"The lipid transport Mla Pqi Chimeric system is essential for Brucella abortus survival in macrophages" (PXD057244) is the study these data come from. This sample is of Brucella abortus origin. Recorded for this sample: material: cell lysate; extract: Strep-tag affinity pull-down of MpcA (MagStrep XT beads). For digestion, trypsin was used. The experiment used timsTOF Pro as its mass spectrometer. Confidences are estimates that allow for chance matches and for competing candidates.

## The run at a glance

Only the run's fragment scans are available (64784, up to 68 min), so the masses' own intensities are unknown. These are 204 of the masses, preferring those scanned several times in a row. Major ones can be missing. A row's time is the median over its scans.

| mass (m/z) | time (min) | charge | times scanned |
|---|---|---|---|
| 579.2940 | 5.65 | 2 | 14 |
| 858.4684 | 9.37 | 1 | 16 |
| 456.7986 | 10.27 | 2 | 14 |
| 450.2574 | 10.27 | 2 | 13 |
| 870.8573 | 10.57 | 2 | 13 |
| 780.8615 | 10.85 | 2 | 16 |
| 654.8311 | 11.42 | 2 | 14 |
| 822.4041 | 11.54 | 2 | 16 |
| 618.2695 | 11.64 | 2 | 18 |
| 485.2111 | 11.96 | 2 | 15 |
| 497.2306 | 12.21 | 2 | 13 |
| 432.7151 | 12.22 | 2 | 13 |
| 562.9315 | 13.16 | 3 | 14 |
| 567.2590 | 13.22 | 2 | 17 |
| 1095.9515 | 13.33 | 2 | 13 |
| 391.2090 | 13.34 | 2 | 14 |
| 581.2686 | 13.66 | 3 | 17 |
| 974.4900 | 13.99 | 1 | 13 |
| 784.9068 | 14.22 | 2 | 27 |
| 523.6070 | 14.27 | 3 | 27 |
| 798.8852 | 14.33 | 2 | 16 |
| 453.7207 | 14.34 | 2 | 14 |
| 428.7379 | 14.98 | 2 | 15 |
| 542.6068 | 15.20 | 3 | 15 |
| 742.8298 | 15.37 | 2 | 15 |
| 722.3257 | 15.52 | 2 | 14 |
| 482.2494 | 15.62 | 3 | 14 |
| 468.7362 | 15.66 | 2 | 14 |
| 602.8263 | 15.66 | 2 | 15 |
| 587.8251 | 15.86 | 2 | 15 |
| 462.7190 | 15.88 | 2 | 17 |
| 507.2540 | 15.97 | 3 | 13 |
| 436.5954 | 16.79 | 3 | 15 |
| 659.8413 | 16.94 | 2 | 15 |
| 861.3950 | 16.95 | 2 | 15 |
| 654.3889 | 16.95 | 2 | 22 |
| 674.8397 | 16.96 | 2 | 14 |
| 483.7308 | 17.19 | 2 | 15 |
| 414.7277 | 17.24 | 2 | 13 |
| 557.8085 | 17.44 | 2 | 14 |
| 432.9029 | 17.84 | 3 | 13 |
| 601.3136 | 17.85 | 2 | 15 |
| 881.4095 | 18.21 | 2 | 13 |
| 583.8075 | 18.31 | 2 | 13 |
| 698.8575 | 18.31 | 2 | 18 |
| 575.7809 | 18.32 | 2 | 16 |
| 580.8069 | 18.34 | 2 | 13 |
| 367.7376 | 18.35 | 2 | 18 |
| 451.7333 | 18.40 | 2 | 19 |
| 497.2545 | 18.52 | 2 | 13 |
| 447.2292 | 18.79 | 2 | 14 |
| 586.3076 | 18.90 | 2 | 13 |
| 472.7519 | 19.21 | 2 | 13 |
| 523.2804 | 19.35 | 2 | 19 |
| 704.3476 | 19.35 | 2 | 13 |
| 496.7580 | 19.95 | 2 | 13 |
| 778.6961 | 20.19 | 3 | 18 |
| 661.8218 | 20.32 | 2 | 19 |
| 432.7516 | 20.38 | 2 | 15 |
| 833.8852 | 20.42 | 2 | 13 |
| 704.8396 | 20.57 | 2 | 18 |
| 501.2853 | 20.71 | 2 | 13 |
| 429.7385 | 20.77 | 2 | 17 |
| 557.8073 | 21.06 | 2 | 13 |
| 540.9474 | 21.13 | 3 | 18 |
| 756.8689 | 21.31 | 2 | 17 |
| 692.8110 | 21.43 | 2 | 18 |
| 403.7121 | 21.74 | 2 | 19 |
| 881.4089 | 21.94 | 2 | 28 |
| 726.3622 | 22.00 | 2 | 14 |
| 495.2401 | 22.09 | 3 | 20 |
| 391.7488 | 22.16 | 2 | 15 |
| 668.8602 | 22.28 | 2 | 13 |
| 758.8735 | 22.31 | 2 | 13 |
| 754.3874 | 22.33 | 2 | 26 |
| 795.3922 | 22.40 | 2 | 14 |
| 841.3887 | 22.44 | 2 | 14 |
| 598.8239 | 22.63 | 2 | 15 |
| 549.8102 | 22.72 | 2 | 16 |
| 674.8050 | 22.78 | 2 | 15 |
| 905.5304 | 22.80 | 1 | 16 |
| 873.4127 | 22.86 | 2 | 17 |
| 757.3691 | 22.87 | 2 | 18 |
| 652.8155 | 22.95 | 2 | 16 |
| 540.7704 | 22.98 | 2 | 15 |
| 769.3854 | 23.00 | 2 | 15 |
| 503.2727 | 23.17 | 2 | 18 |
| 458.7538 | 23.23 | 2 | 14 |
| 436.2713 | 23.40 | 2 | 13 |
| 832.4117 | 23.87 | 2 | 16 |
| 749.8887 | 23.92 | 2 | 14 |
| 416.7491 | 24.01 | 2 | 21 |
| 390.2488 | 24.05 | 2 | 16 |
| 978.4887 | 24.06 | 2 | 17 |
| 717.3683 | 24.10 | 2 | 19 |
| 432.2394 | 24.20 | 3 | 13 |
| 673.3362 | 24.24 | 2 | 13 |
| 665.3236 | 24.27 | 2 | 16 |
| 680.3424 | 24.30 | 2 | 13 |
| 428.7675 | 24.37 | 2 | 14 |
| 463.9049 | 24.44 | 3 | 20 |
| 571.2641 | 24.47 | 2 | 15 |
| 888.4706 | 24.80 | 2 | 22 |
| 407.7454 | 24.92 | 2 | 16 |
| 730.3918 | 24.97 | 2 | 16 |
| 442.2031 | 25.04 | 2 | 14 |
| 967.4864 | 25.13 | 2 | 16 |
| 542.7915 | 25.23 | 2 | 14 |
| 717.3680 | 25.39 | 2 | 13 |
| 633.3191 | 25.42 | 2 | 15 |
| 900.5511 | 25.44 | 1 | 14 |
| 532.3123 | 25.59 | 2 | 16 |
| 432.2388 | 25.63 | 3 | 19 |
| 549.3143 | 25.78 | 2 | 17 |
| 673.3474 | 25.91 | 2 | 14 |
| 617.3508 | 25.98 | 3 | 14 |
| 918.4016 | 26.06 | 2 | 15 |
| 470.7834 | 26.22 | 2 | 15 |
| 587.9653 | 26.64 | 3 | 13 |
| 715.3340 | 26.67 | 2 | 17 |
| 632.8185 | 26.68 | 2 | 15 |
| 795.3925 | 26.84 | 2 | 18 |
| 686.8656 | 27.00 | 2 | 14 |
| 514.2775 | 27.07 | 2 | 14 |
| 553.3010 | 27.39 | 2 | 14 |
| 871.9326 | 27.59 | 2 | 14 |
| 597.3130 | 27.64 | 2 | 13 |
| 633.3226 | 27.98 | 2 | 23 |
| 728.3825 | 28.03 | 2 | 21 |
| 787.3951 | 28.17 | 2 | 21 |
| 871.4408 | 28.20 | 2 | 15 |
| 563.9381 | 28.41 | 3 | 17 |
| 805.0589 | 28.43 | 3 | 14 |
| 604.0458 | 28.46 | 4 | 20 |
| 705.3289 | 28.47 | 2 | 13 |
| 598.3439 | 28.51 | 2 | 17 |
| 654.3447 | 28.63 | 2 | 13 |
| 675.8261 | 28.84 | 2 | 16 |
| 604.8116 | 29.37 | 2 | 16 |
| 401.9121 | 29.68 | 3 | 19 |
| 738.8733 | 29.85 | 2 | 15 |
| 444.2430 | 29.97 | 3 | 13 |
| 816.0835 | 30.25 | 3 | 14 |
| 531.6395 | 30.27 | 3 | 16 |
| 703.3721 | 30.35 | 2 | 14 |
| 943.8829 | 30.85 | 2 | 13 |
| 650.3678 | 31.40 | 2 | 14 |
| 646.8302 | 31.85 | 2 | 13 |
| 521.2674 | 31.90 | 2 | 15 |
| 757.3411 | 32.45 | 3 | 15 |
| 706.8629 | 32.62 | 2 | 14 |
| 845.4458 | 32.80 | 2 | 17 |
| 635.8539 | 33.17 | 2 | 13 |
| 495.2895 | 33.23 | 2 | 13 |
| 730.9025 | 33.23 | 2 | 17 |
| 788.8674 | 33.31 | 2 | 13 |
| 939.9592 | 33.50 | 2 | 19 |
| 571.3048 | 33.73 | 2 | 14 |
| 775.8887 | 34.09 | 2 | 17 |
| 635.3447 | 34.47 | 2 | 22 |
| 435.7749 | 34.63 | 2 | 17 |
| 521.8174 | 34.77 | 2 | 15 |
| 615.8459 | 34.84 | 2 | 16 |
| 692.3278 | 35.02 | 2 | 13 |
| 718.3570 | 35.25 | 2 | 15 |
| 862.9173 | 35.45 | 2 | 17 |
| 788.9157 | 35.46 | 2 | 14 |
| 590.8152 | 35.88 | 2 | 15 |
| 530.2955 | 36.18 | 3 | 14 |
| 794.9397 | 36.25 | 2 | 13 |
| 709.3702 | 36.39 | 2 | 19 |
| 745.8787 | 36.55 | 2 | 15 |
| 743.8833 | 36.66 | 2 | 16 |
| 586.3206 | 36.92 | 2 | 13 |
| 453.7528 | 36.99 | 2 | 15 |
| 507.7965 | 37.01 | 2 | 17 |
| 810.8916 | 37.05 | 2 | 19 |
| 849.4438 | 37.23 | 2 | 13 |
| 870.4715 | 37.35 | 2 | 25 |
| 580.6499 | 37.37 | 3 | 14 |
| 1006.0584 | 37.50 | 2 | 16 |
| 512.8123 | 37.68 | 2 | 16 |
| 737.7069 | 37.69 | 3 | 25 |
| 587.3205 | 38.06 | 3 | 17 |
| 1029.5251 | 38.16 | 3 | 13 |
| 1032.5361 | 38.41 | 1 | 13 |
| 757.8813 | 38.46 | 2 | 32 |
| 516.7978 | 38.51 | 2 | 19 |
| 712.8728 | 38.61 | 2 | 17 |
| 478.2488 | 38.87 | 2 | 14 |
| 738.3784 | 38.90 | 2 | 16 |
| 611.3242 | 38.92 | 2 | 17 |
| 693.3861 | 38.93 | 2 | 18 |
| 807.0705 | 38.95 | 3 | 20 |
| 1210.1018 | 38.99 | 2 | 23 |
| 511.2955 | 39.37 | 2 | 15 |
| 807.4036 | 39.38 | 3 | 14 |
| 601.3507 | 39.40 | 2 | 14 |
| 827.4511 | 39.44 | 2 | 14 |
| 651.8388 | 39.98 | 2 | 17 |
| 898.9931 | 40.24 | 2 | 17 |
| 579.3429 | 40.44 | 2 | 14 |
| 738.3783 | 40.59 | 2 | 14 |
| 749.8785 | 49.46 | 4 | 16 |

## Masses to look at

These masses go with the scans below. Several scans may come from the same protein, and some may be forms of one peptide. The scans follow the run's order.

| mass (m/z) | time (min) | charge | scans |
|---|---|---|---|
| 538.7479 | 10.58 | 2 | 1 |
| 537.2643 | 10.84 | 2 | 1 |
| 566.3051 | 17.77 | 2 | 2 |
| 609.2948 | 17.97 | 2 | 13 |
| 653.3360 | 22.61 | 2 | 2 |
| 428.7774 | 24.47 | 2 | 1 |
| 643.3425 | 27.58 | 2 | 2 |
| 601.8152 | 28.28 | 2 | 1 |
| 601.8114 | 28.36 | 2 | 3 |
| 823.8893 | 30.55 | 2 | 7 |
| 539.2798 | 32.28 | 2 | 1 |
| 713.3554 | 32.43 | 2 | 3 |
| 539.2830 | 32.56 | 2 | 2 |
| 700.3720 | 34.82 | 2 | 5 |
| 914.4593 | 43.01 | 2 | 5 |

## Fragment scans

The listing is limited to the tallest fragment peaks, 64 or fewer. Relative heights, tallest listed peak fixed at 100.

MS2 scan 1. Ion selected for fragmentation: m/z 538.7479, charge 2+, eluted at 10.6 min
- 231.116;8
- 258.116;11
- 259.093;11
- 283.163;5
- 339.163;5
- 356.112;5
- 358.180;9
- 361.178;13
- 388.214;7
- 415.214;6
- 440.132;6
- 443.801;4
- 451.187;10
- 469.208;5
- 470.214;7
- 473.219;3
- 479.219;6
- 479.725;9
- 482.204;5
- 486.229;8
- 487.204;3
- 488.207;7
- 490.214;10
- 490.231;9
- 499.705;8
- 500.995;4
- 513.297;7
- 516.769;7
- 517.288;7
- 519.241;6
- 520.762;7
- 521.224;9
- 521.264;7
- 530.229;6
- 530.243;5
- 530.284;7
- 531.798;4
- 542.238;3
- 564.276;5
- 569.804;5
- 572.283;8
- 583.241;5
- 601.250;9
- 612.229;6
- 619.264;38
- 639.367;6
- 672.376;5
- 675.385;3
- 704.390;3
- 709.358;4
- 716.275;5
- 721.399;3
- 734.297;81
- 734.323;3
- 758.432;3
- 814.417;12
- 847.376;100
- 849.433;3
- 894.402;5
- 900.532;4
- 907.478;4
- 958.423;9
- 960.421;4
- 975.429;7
Top hit: TQLDEEGER (0.99)
Source protein: Chromosome partition protein Smc (smc, Q57EM4)
Peaks accounted for: 361.178 [y(3)+], 490.231 [y(4)+], 619.264 [y(5)+], 734.297 [y(6)+], 847.376 [y(7)+], 975.429 [y(8)+], 601.250 [y(5)-H2O+], 716.275 [y(6)-H2O+], 958.423 [y(8)-NH3+], 479.219 [y(8)-H2O++], 530.229 [prec-NH3++], 259.093 [int(EE)], 487.204 [int(LDEE)]

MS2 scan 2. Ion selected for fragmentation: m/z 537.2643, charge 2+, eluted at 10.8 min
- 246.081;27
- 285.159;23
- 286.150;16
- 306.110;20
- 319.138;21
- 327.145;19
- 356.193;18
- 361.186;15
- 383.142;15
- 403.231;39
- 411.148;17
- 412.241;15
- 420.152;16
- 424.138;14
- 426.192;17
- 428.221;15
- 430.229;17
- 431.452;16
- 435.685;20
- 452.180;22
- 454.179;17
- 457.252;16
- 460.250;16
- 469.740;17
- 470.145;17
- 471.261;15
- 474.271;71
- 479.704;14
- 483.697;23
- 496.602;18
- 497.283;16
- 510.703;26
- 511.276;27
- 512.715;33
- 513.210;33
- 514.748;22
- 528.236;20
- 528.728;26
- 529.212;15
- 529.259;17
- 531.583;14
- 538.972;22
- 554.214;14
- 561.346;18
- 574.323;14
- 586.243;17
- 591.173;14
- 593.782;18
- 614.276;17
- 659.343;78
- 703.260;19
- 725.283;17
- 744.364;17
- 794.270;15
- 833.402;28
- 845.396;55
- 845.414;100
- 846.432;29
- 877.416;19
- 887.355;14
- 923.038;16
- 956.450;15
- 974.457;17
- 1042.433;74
Top hit: VEDAGQAVER (0.99)
Source protein: Chromosome partition protein Smc (smc, Q57EM4)
Peaks accounted for: 403.231 [y(3)+], 474.271 [y(4)+], 659.343 [y(6)+], 845.414 [y(8)+], 974.457 [y(9)+], 286.150 [y(2)-H2O+], 956.450 [y(9)-H2O+], 356.193 [int(GQAV)]

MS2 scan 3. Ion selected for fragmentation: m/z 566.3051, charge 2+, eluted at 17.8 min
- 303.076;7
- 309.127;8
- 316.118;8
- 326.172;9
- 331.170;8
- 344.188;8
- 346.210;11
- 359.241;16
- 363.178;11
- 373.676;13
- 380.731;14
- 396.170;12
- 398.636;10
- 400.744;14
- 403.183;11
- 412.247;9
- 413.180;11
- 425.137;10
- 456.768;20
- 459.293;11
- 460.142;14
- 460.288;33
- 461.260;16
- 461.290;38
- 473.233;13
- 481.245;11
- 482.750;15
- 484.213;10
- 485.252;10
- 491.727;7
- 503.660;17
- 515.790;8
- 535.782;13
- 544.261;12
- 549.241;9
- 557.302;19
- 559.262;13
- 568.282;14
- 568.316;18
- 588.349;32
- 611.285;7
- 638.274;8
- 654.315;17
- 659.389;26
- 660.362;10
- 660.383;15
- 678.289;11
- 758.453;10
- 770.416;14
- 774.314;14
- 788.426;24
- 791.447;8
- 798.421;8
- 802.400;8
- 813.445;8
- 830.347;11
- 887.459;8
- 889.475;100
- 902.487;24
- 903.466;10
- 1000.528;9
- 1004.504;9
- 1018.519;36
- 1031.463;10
Top hit: IETEAQTLAR (0.99)
Source protein: Chromosome partition protein Smc (smc, Q57EM4)
Peaks accounted for: 359.241 [y(3)+], 460.288 [y(4)+], 588.349 [y(5)+], 659.389 [y(6)+], 788.426 [y(7)+], 889.475 [y(8)+], 1018.519 [y(9)+], 344.188 [b(3)+], 473.233 [b(4)+], 544.261 [b(5)+], 770.416 [y(7)-H2O+], 326.172 [b(3)-H2O+], 654.315 [b(6)-H2O+], 557.302 [prec-H2O++]

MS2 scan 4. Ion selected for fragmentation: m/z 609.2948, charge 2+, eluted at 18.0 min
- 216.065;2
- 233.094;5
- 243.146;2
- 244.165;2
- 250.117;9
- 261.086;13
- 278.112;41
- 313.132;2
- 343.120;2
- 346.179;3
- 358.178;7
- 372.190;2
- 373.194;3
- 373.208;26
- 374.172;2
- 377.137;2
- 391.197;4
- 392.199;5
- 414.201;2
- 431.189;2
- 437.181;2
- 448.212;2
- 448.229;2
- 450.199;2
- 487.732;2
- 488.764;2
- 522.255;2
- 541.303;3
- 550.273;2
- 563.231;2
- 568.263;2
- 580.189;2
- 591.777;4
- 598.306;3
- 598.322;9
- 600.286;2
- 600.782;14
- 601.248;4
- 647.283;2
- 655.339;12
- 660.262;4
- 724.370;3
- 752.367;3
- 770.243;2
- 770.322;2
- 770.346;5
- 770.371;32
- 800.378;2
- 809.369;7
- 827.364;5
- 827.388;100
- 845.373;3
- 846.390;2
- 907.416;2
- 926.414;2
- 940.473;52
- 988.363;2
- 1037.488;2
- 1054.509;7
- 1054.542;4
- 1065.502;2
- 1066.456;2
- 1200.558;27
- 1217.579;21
Top hit: IENIQGGDDTR (0.65)
Source protein: CAIB/BAIF family protein (BruAb2_1017, Q576P0), if the peptide is right
Peaks accounted for: 391.197 [y(3)+], 598.322 [b(5)+], 655.339 [b(6)+], 827.388 [b(8)+], 374.172 [y(3)-NH3+], 809.369 [b(8)-H2O+], 600.286 [prec-H2O++], 600.782 [prec-NH3++], 1217.579 [prec+]

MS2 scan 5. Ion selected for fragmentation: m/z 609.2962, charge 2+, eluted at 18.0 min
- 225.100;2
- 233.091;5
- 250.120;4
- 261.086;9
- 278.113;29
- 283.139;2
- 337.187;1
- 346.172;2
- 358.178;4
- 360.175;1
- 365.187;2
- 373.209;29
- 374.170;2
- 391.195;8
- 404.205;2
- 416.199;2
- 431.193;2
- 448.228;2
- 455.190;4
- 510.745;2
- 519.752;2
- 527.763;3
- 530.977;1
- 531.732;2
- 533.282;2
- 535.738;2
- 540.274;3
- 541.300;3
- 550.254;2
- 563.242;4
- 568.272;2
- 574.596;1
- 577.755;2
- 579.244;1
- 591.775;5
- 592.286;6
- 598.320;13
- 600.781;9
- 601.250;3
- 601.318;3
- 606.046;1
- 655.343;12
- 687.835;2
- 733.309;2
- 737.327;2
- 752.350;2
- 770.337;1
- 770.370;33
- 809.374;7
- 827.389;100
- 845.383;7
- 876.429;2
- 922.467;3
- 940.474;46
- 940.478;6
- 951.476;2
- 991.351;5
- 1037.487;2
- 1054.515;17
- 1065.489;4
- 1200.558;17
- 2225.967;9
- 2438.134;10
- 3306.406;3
Top hit: IENIQGGDDTR (0.55)
Source protein: CAIB/BAIF family protein (BruAb2_1017, Q576P0), if the peptide is right
Peaks accounted for: 391.195 [y(3)+], 563.242 [y(5)+], 598.320 [b(5)+], 655.343 [b(6)+], 827.389 [b(8)+], 374.170 [y(3)-NH3+], 809.374 [b(8)-H2O+], 600.781 [prec-NH3++]

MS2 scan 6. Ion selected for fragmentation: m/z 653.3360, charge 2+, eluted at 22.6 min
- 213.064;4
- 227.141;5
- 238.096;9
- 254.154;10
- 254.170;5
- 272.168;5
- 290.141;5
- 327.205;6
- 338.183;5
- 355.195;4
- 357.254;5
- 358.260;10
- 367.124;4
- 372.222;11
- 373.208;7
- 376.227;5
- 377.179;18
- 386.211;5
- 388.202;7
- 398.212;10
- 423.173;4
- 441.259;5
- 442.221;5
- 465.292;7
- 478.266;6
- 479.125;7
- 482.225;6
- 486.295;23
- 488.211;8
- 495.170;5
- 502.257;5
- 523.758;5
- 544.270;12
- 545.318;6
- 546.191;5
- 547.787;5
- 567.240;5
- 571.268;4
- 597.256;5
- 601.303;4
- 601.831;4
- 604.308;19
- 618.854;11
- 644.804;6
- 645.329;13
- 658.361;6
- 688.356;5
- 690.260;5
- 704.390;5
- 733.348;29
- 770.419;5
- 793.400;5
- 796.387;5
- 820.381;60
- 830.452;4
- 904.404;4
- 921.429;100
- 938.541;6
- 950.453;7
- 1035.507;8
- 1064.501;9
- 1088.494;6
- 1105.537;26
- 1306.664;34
Top hit: LSALTSEVQSDR (0.99)
Source protein: Chromosome partition protein Smc (smc, Q57EM4)
Peaks accounted for: 377.179 [y(3)+], 604.308 [y(5)+], 733.348 [y(6)+], 820.381 [y(7)+], 921.429 [y(8)+], 1105.537 [y(10)+], 486.295 [b(5)+], 488.211 [y(4)-NH3+], 904.404 [y(8)-NH3+], 544.270 [y(10)-H2O++], 254.154 [b(3)-H2O+], 373.208 [int(SALT)]

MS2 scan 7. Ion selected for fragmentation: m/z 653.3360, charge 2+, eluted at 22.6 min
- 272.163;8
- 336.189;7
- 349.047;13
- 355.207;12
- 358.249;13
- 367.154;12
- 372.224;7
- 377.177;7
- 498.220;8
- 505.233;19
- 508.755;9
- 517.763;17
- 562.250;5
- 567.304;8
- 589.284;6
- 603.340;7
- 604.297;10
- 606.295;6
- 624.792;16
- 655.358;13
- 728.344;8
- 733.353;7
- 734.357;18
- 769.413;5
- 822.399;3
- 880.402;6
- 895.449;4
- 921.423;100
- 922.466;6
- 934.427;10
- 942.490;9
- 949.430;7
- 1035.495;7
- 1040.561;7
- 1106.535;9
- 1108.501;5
The same precursor as scan 6 and at about the same time. Shared peaks include that scan's y(3)+, y(5)+, y(6)+ and y(8)+.
Top hit: LSALTSEVQSDR (0.99)
Source protein: Chromosome partition protein Smc (smc, Q57EM4)
Peaks accounted for: 377.177 [y(3)+], 505.233 [y(4)+], 604.297 [y(5)+], 733.353 [y(6)+], 921.423 [y(8)+], 517.763 [y(9)++], 272.163 [b(3)+], 508.755 [y(9)-H2O++]

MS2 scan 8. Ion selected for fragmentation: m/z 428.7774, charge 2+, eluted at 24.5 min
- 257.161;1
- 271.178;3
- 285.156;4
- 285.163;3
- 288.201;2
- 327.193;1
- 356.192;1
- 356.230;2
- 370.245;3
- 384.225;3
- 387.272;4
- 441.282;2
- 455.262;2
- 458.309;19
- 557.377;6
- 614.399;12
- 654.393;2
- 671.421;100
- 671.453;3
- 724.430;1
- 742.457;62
Top hit: unassigned
Several fragments fit a peptide of similar m/z: LAGGVAVIR [z=2] - 288.201 [y(2)+], 387.272 [y(3)+], 458.309 [y(4)+], 557.377 [y(5)+], 614.399 [y(6)+], 671.421 [y(7)+], 742.457 [y(8)+]

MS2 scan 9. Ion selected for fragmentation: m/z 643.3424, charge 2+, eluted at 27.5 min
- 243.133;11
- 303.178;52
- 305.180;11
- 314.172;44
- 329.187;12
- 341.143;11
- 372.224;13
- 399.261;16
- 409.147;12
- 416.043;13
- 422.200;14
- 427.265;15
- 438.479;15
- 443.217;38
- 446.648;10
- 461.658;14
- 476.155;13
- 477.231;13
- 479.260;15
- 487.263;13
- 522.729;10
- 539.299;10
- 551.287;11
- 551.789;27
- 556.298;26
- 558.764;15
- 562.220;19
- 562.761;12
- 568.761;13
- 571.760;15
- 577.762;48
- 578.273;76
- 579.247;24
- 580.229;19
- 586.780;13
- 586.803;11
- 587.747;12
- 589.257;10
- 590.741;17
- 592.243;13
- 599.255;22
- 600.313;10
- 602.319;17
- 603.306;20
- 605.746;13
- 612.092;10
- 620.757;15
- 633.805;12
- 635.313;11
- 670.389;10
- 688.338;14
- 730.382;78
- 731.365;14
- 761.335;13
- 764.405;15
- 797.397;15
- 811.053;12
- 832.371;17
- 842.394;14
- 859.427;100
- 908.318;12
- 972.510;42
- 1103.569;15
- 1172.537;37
Top hit: LAELEQDAIGAR (0.99)
Source protein: Chromosome partition protein Smc (smc, Q57EM4)
Peaks accounted for: 303.178 [y(3)+], 602.319 [y(6)+], 730.382 [y(7)+], 859.427 [y(8)+], 972.510 [y(9)+], 551.287 [y(10)++], 586.803 [y(11)++], 314.172 [b(3)+], 556.298 [b(5)+], 842.394 [y(8)-NH3+], 443.217 [int(AELE)]

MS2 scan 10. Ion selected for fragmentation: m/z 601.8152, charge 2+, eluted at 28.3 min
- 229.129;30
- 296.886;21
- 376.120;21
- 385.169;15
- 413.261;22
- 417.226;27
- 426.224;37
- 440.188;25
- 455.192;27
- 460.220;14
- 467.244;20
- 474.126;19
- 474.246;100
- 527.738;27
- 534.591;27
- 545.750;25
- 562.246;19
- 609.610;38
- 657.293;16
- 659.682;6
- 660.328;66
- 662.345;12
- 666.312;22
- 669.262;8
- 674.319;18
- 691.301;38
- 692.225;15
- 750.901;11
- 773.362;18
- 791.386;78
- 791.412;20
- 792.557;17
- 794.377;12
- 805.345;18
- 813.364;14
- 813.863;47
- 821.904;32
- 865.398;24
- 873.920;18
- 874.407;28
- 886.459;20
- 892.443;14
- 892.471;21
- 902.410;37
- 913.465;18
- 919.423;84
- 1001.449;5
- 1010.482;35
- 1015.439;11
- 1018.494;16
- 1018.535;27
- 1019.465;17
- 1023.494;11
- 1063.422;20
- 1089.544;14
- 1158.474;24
Top hit: LAVQMENIER (0.99)
Source protein: Chromosome partition protein Smc (smc, Q57EM4)
Peaks accounted for: 660.328 [y(5)+], 791.386 [y(6)+], 919.423 [y(7)+], 460.220 [y(7)++], 1018.494 [y(8)+], 1089.544 [y(9)+], 773.362 [y(6)-H2O+], 902.410 [y(7)-NH3+], 1010.482 [b(9)-H2O+]

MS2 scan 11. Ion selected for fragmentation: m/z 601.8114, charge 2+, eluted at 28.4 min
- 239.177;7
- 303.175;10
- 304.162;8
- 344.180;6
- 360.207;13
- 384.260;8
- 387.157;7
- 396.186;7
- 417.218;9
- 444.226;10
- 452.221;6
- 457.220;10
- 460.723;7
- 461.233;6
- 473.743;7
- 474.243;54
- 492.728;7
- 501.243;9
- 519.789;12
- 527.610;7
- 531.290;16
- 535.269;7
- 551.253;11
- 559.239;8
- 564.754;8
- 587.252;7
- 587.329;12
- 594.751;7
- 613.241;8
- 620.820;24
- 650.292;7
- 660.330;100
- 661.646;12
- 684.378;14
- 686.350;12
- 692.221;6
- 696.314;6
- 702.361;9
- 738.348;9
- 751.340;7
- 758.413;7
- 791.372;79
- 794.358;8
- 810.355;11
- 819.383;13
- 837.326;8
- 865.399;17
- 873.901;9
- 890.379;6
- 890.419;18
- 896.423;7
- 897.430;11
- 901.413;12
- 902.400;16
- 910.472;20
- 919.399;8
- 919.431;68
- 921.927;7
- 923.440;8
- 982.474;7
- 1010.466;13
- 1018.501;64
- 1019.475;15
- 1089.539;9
Same precursor as scan 10 and at about the same time. Shared peaks include scan 10's y(5)+, y(6)+, y(7)+, y(8)+ and y(9)+.
Top hit: LAVQMENIER (0.99)
Source protein: Chromosome partition protein Smc (smc, Q57EM4)
Peaks accounted for: 304.162 [y(2)+], 531.290 [y(4)+], 660.330 [y(5)+], 791.372 [y(6)+], 396.186 [y(6)++], 919.431 [y(7)+], 1018.501 [y(8)+], 1089.539 [y(9)+], 901.413 [y(7)-H2O+], 902.400 [y(7)-NH3+], 501.243 [y(8)-NH3++]

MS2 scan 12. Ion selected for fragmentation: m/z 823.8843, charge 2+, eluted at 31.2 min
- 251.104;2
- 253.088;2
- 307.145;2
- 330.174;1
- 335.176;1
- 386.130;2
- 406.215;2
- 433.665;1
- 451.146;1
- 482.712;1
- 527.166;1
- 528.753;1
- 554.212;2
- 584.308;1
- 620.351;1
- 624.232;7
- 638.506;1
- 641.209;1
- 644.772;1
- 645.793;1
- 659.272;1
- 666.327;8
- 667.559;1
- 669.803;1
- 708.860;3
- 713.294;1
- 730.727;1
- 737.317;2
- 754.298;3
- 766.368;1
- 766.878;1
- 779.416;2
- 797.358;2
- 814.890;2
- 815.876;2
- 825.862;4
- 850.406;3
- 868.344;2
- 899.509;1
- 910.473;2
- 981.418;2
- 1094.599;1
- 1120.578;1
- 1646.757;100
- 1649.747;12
Top hit: unidentified

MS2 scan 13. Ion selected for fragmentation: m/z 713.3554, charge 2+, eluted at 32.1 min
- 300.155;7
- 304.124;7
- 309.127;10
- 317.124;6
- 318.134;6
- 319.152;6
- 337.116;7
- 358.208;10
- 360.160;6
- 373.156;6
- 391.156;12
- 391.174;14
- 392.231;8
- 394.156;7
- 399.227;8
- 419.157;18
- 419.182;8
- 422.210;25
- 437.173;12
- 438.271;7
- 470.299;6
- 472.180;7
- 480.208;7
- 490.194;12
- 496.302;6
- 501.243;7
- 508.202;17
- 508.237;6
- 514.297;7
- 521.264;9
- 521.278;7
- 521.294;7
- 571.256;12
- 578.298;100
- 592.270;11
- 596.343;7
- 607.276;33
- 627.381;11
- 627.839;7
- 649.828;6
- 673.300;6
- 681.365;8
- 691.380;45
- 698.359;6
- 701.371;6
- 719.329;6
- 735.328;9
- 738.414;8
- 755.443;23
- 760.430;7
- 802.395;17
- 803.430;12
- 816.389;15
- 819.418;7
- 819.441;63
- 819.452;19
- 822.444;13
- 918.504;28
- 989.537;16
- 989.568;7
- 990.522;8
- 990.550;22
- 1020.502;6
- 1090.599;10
Top hit: unknown

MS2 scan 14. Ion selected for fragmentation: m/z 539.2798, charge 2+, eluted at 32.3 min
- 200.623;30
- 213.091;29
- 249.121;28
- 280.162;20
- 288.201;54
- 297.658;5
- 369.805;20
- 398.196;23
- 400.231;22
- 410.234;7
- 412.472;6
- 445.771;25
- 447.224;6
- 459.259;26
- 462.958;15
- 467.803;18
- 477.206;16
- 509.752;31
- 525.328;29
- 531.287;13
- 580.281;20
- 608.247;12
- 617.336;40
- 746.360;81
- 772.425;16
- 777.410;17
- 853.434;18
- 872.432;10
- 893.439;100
Top hit: ALFEEAEIR (0.98)
Source protein: Chromosome partition protein Smc (smc, Q57EM4)
Peaks accounted for: 288.201 [y(2)+], 617.336 [y(5)+], 746.360 [y(6)+], 893.439 [y(7)+], 447.224 [y(7)++]

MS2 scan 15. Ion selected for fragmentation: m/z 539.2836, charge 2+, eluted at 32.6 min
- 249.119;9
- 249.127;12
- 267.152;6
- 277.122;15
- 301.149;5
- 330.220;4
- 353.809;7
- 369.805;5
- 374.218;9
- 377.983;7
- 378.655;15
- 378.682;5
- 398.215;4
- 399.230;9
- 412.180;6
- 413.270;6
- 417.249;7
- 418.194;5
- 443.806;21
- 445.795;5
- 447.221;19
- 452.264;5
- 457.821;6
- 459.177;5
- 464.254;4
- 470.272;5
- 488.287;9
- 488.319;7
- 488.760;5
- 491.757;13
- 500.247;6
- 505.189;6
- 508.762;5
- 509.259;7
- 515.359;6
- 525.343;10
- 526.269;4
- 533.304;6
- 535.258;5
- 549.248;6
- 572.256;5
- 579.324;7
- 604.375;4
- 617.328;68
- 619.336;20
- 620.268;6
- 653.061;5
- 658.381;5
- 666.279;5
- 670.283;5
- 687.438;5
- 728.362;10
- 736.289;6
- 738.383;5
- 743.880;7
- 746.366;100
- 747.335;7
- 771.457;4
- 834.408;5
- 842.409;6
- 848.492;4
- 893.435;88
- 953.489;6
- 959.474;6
Same precursor as scan 14 and at about the same time. The peaks in common include that scan's y(5)+, y(6)+, y(7)+ and y(7)++.
Top hit: ALFEEAEIR (0.99)
Source protein: Chromosome partition protein Smc (smc, Q57EM4)
Peaks accounted for: 417.249 [y(3)+], 488.287 [y(4)+], 617.328 [y(5)+], 746.366 [y(6)+], 893.435 [y(7)+], 447.221 [y(7)++], 399.230 [y(3)-H2O+], 470.272 [y(4)-H2O+], 728.362 [y(6)-H2O+]

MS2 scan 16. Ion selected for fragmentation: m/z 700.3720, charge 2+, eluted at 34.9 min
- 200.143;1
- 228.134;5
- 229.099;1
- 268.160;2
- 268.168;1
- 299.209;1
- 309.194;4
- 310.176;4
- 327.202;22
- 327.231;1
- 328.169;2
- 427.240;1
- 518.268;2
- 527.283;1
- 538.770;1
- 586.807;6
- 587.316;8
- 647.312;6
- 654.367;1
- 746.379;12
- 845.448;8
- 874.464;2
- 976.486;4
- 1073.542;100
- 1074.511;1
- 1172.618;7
Top hit: none found

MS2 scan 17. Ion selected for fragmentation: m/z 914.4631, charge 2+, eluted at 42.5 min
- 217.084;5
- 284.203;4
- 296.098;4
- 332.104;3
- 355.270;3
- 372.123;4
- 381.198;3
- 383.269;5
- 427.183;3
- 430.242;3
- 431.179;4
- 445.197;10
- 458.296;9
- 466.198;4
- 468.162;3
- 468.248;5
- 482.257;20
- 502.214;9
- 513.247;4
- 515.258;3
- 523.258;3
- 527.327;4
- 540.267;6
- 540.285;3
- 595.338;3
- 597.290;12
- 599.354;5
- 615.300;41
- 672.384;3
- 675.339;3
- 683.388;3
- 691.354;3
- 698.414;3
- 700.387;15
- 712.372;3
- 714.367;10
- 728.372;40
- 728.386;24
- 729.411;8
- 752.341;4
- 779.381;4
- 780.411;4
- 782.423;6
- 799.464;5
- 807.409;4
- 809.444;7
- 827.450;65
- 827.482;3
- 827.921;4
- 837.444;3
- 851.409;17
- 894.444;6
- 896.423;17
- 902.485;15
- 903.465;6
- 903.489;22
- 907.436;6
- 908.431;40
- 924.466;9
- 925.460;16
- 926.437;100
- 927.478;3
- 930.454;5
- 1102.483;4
Top hit: no reliable match

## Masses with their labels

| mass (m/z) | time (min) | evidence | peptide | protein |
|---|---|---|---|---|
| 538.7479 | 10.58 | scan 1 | TQLDEEGER | smc |
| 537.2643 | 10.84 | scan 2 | VEDAGQAVER | smc |
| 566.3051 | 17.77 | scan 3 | IETEAQTLAR | smc |
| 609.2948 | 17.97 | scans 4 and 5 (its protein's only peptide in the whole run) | IENIQGGDDTR (uncertain) | CAIB/BAIF family protein (Q576P0), if the peptide is right (rests on one peptide) |
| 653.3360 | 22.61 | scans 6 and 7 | LSALTSEVQSDR | smc |
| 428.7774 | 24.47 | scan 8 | unlabelled | - |
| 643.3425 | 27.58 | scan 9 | LAELEQDAIGAR | smc |
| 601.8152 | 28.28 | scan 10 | LAVQMENIER | smc |
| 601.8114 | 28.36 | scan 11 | LAVQMENIER | smc |
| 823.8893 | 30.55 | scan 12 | unlabelled | - |
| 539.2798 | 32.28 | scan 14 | ALFEEAEIR | smc |
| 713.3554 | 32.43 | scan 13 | unlabelled | - |
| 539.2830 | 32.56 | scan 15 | ALFEEAEIR | smc |
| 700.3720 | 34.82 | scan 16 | unlabelled | - |
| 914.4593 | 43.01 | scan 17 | unlabelled | - |

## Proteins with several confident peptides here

- Scans 1, 2, 3, 6, 7, 9, 10, 11, 14 and 15: 7 peptides of Chromosome partition protein Smc (smc, Q57EM4). These scans cover residues 301-309, 368-376, 415-424, 491-500, 637-648, 651-660 and 748-759 of its 1152 residues.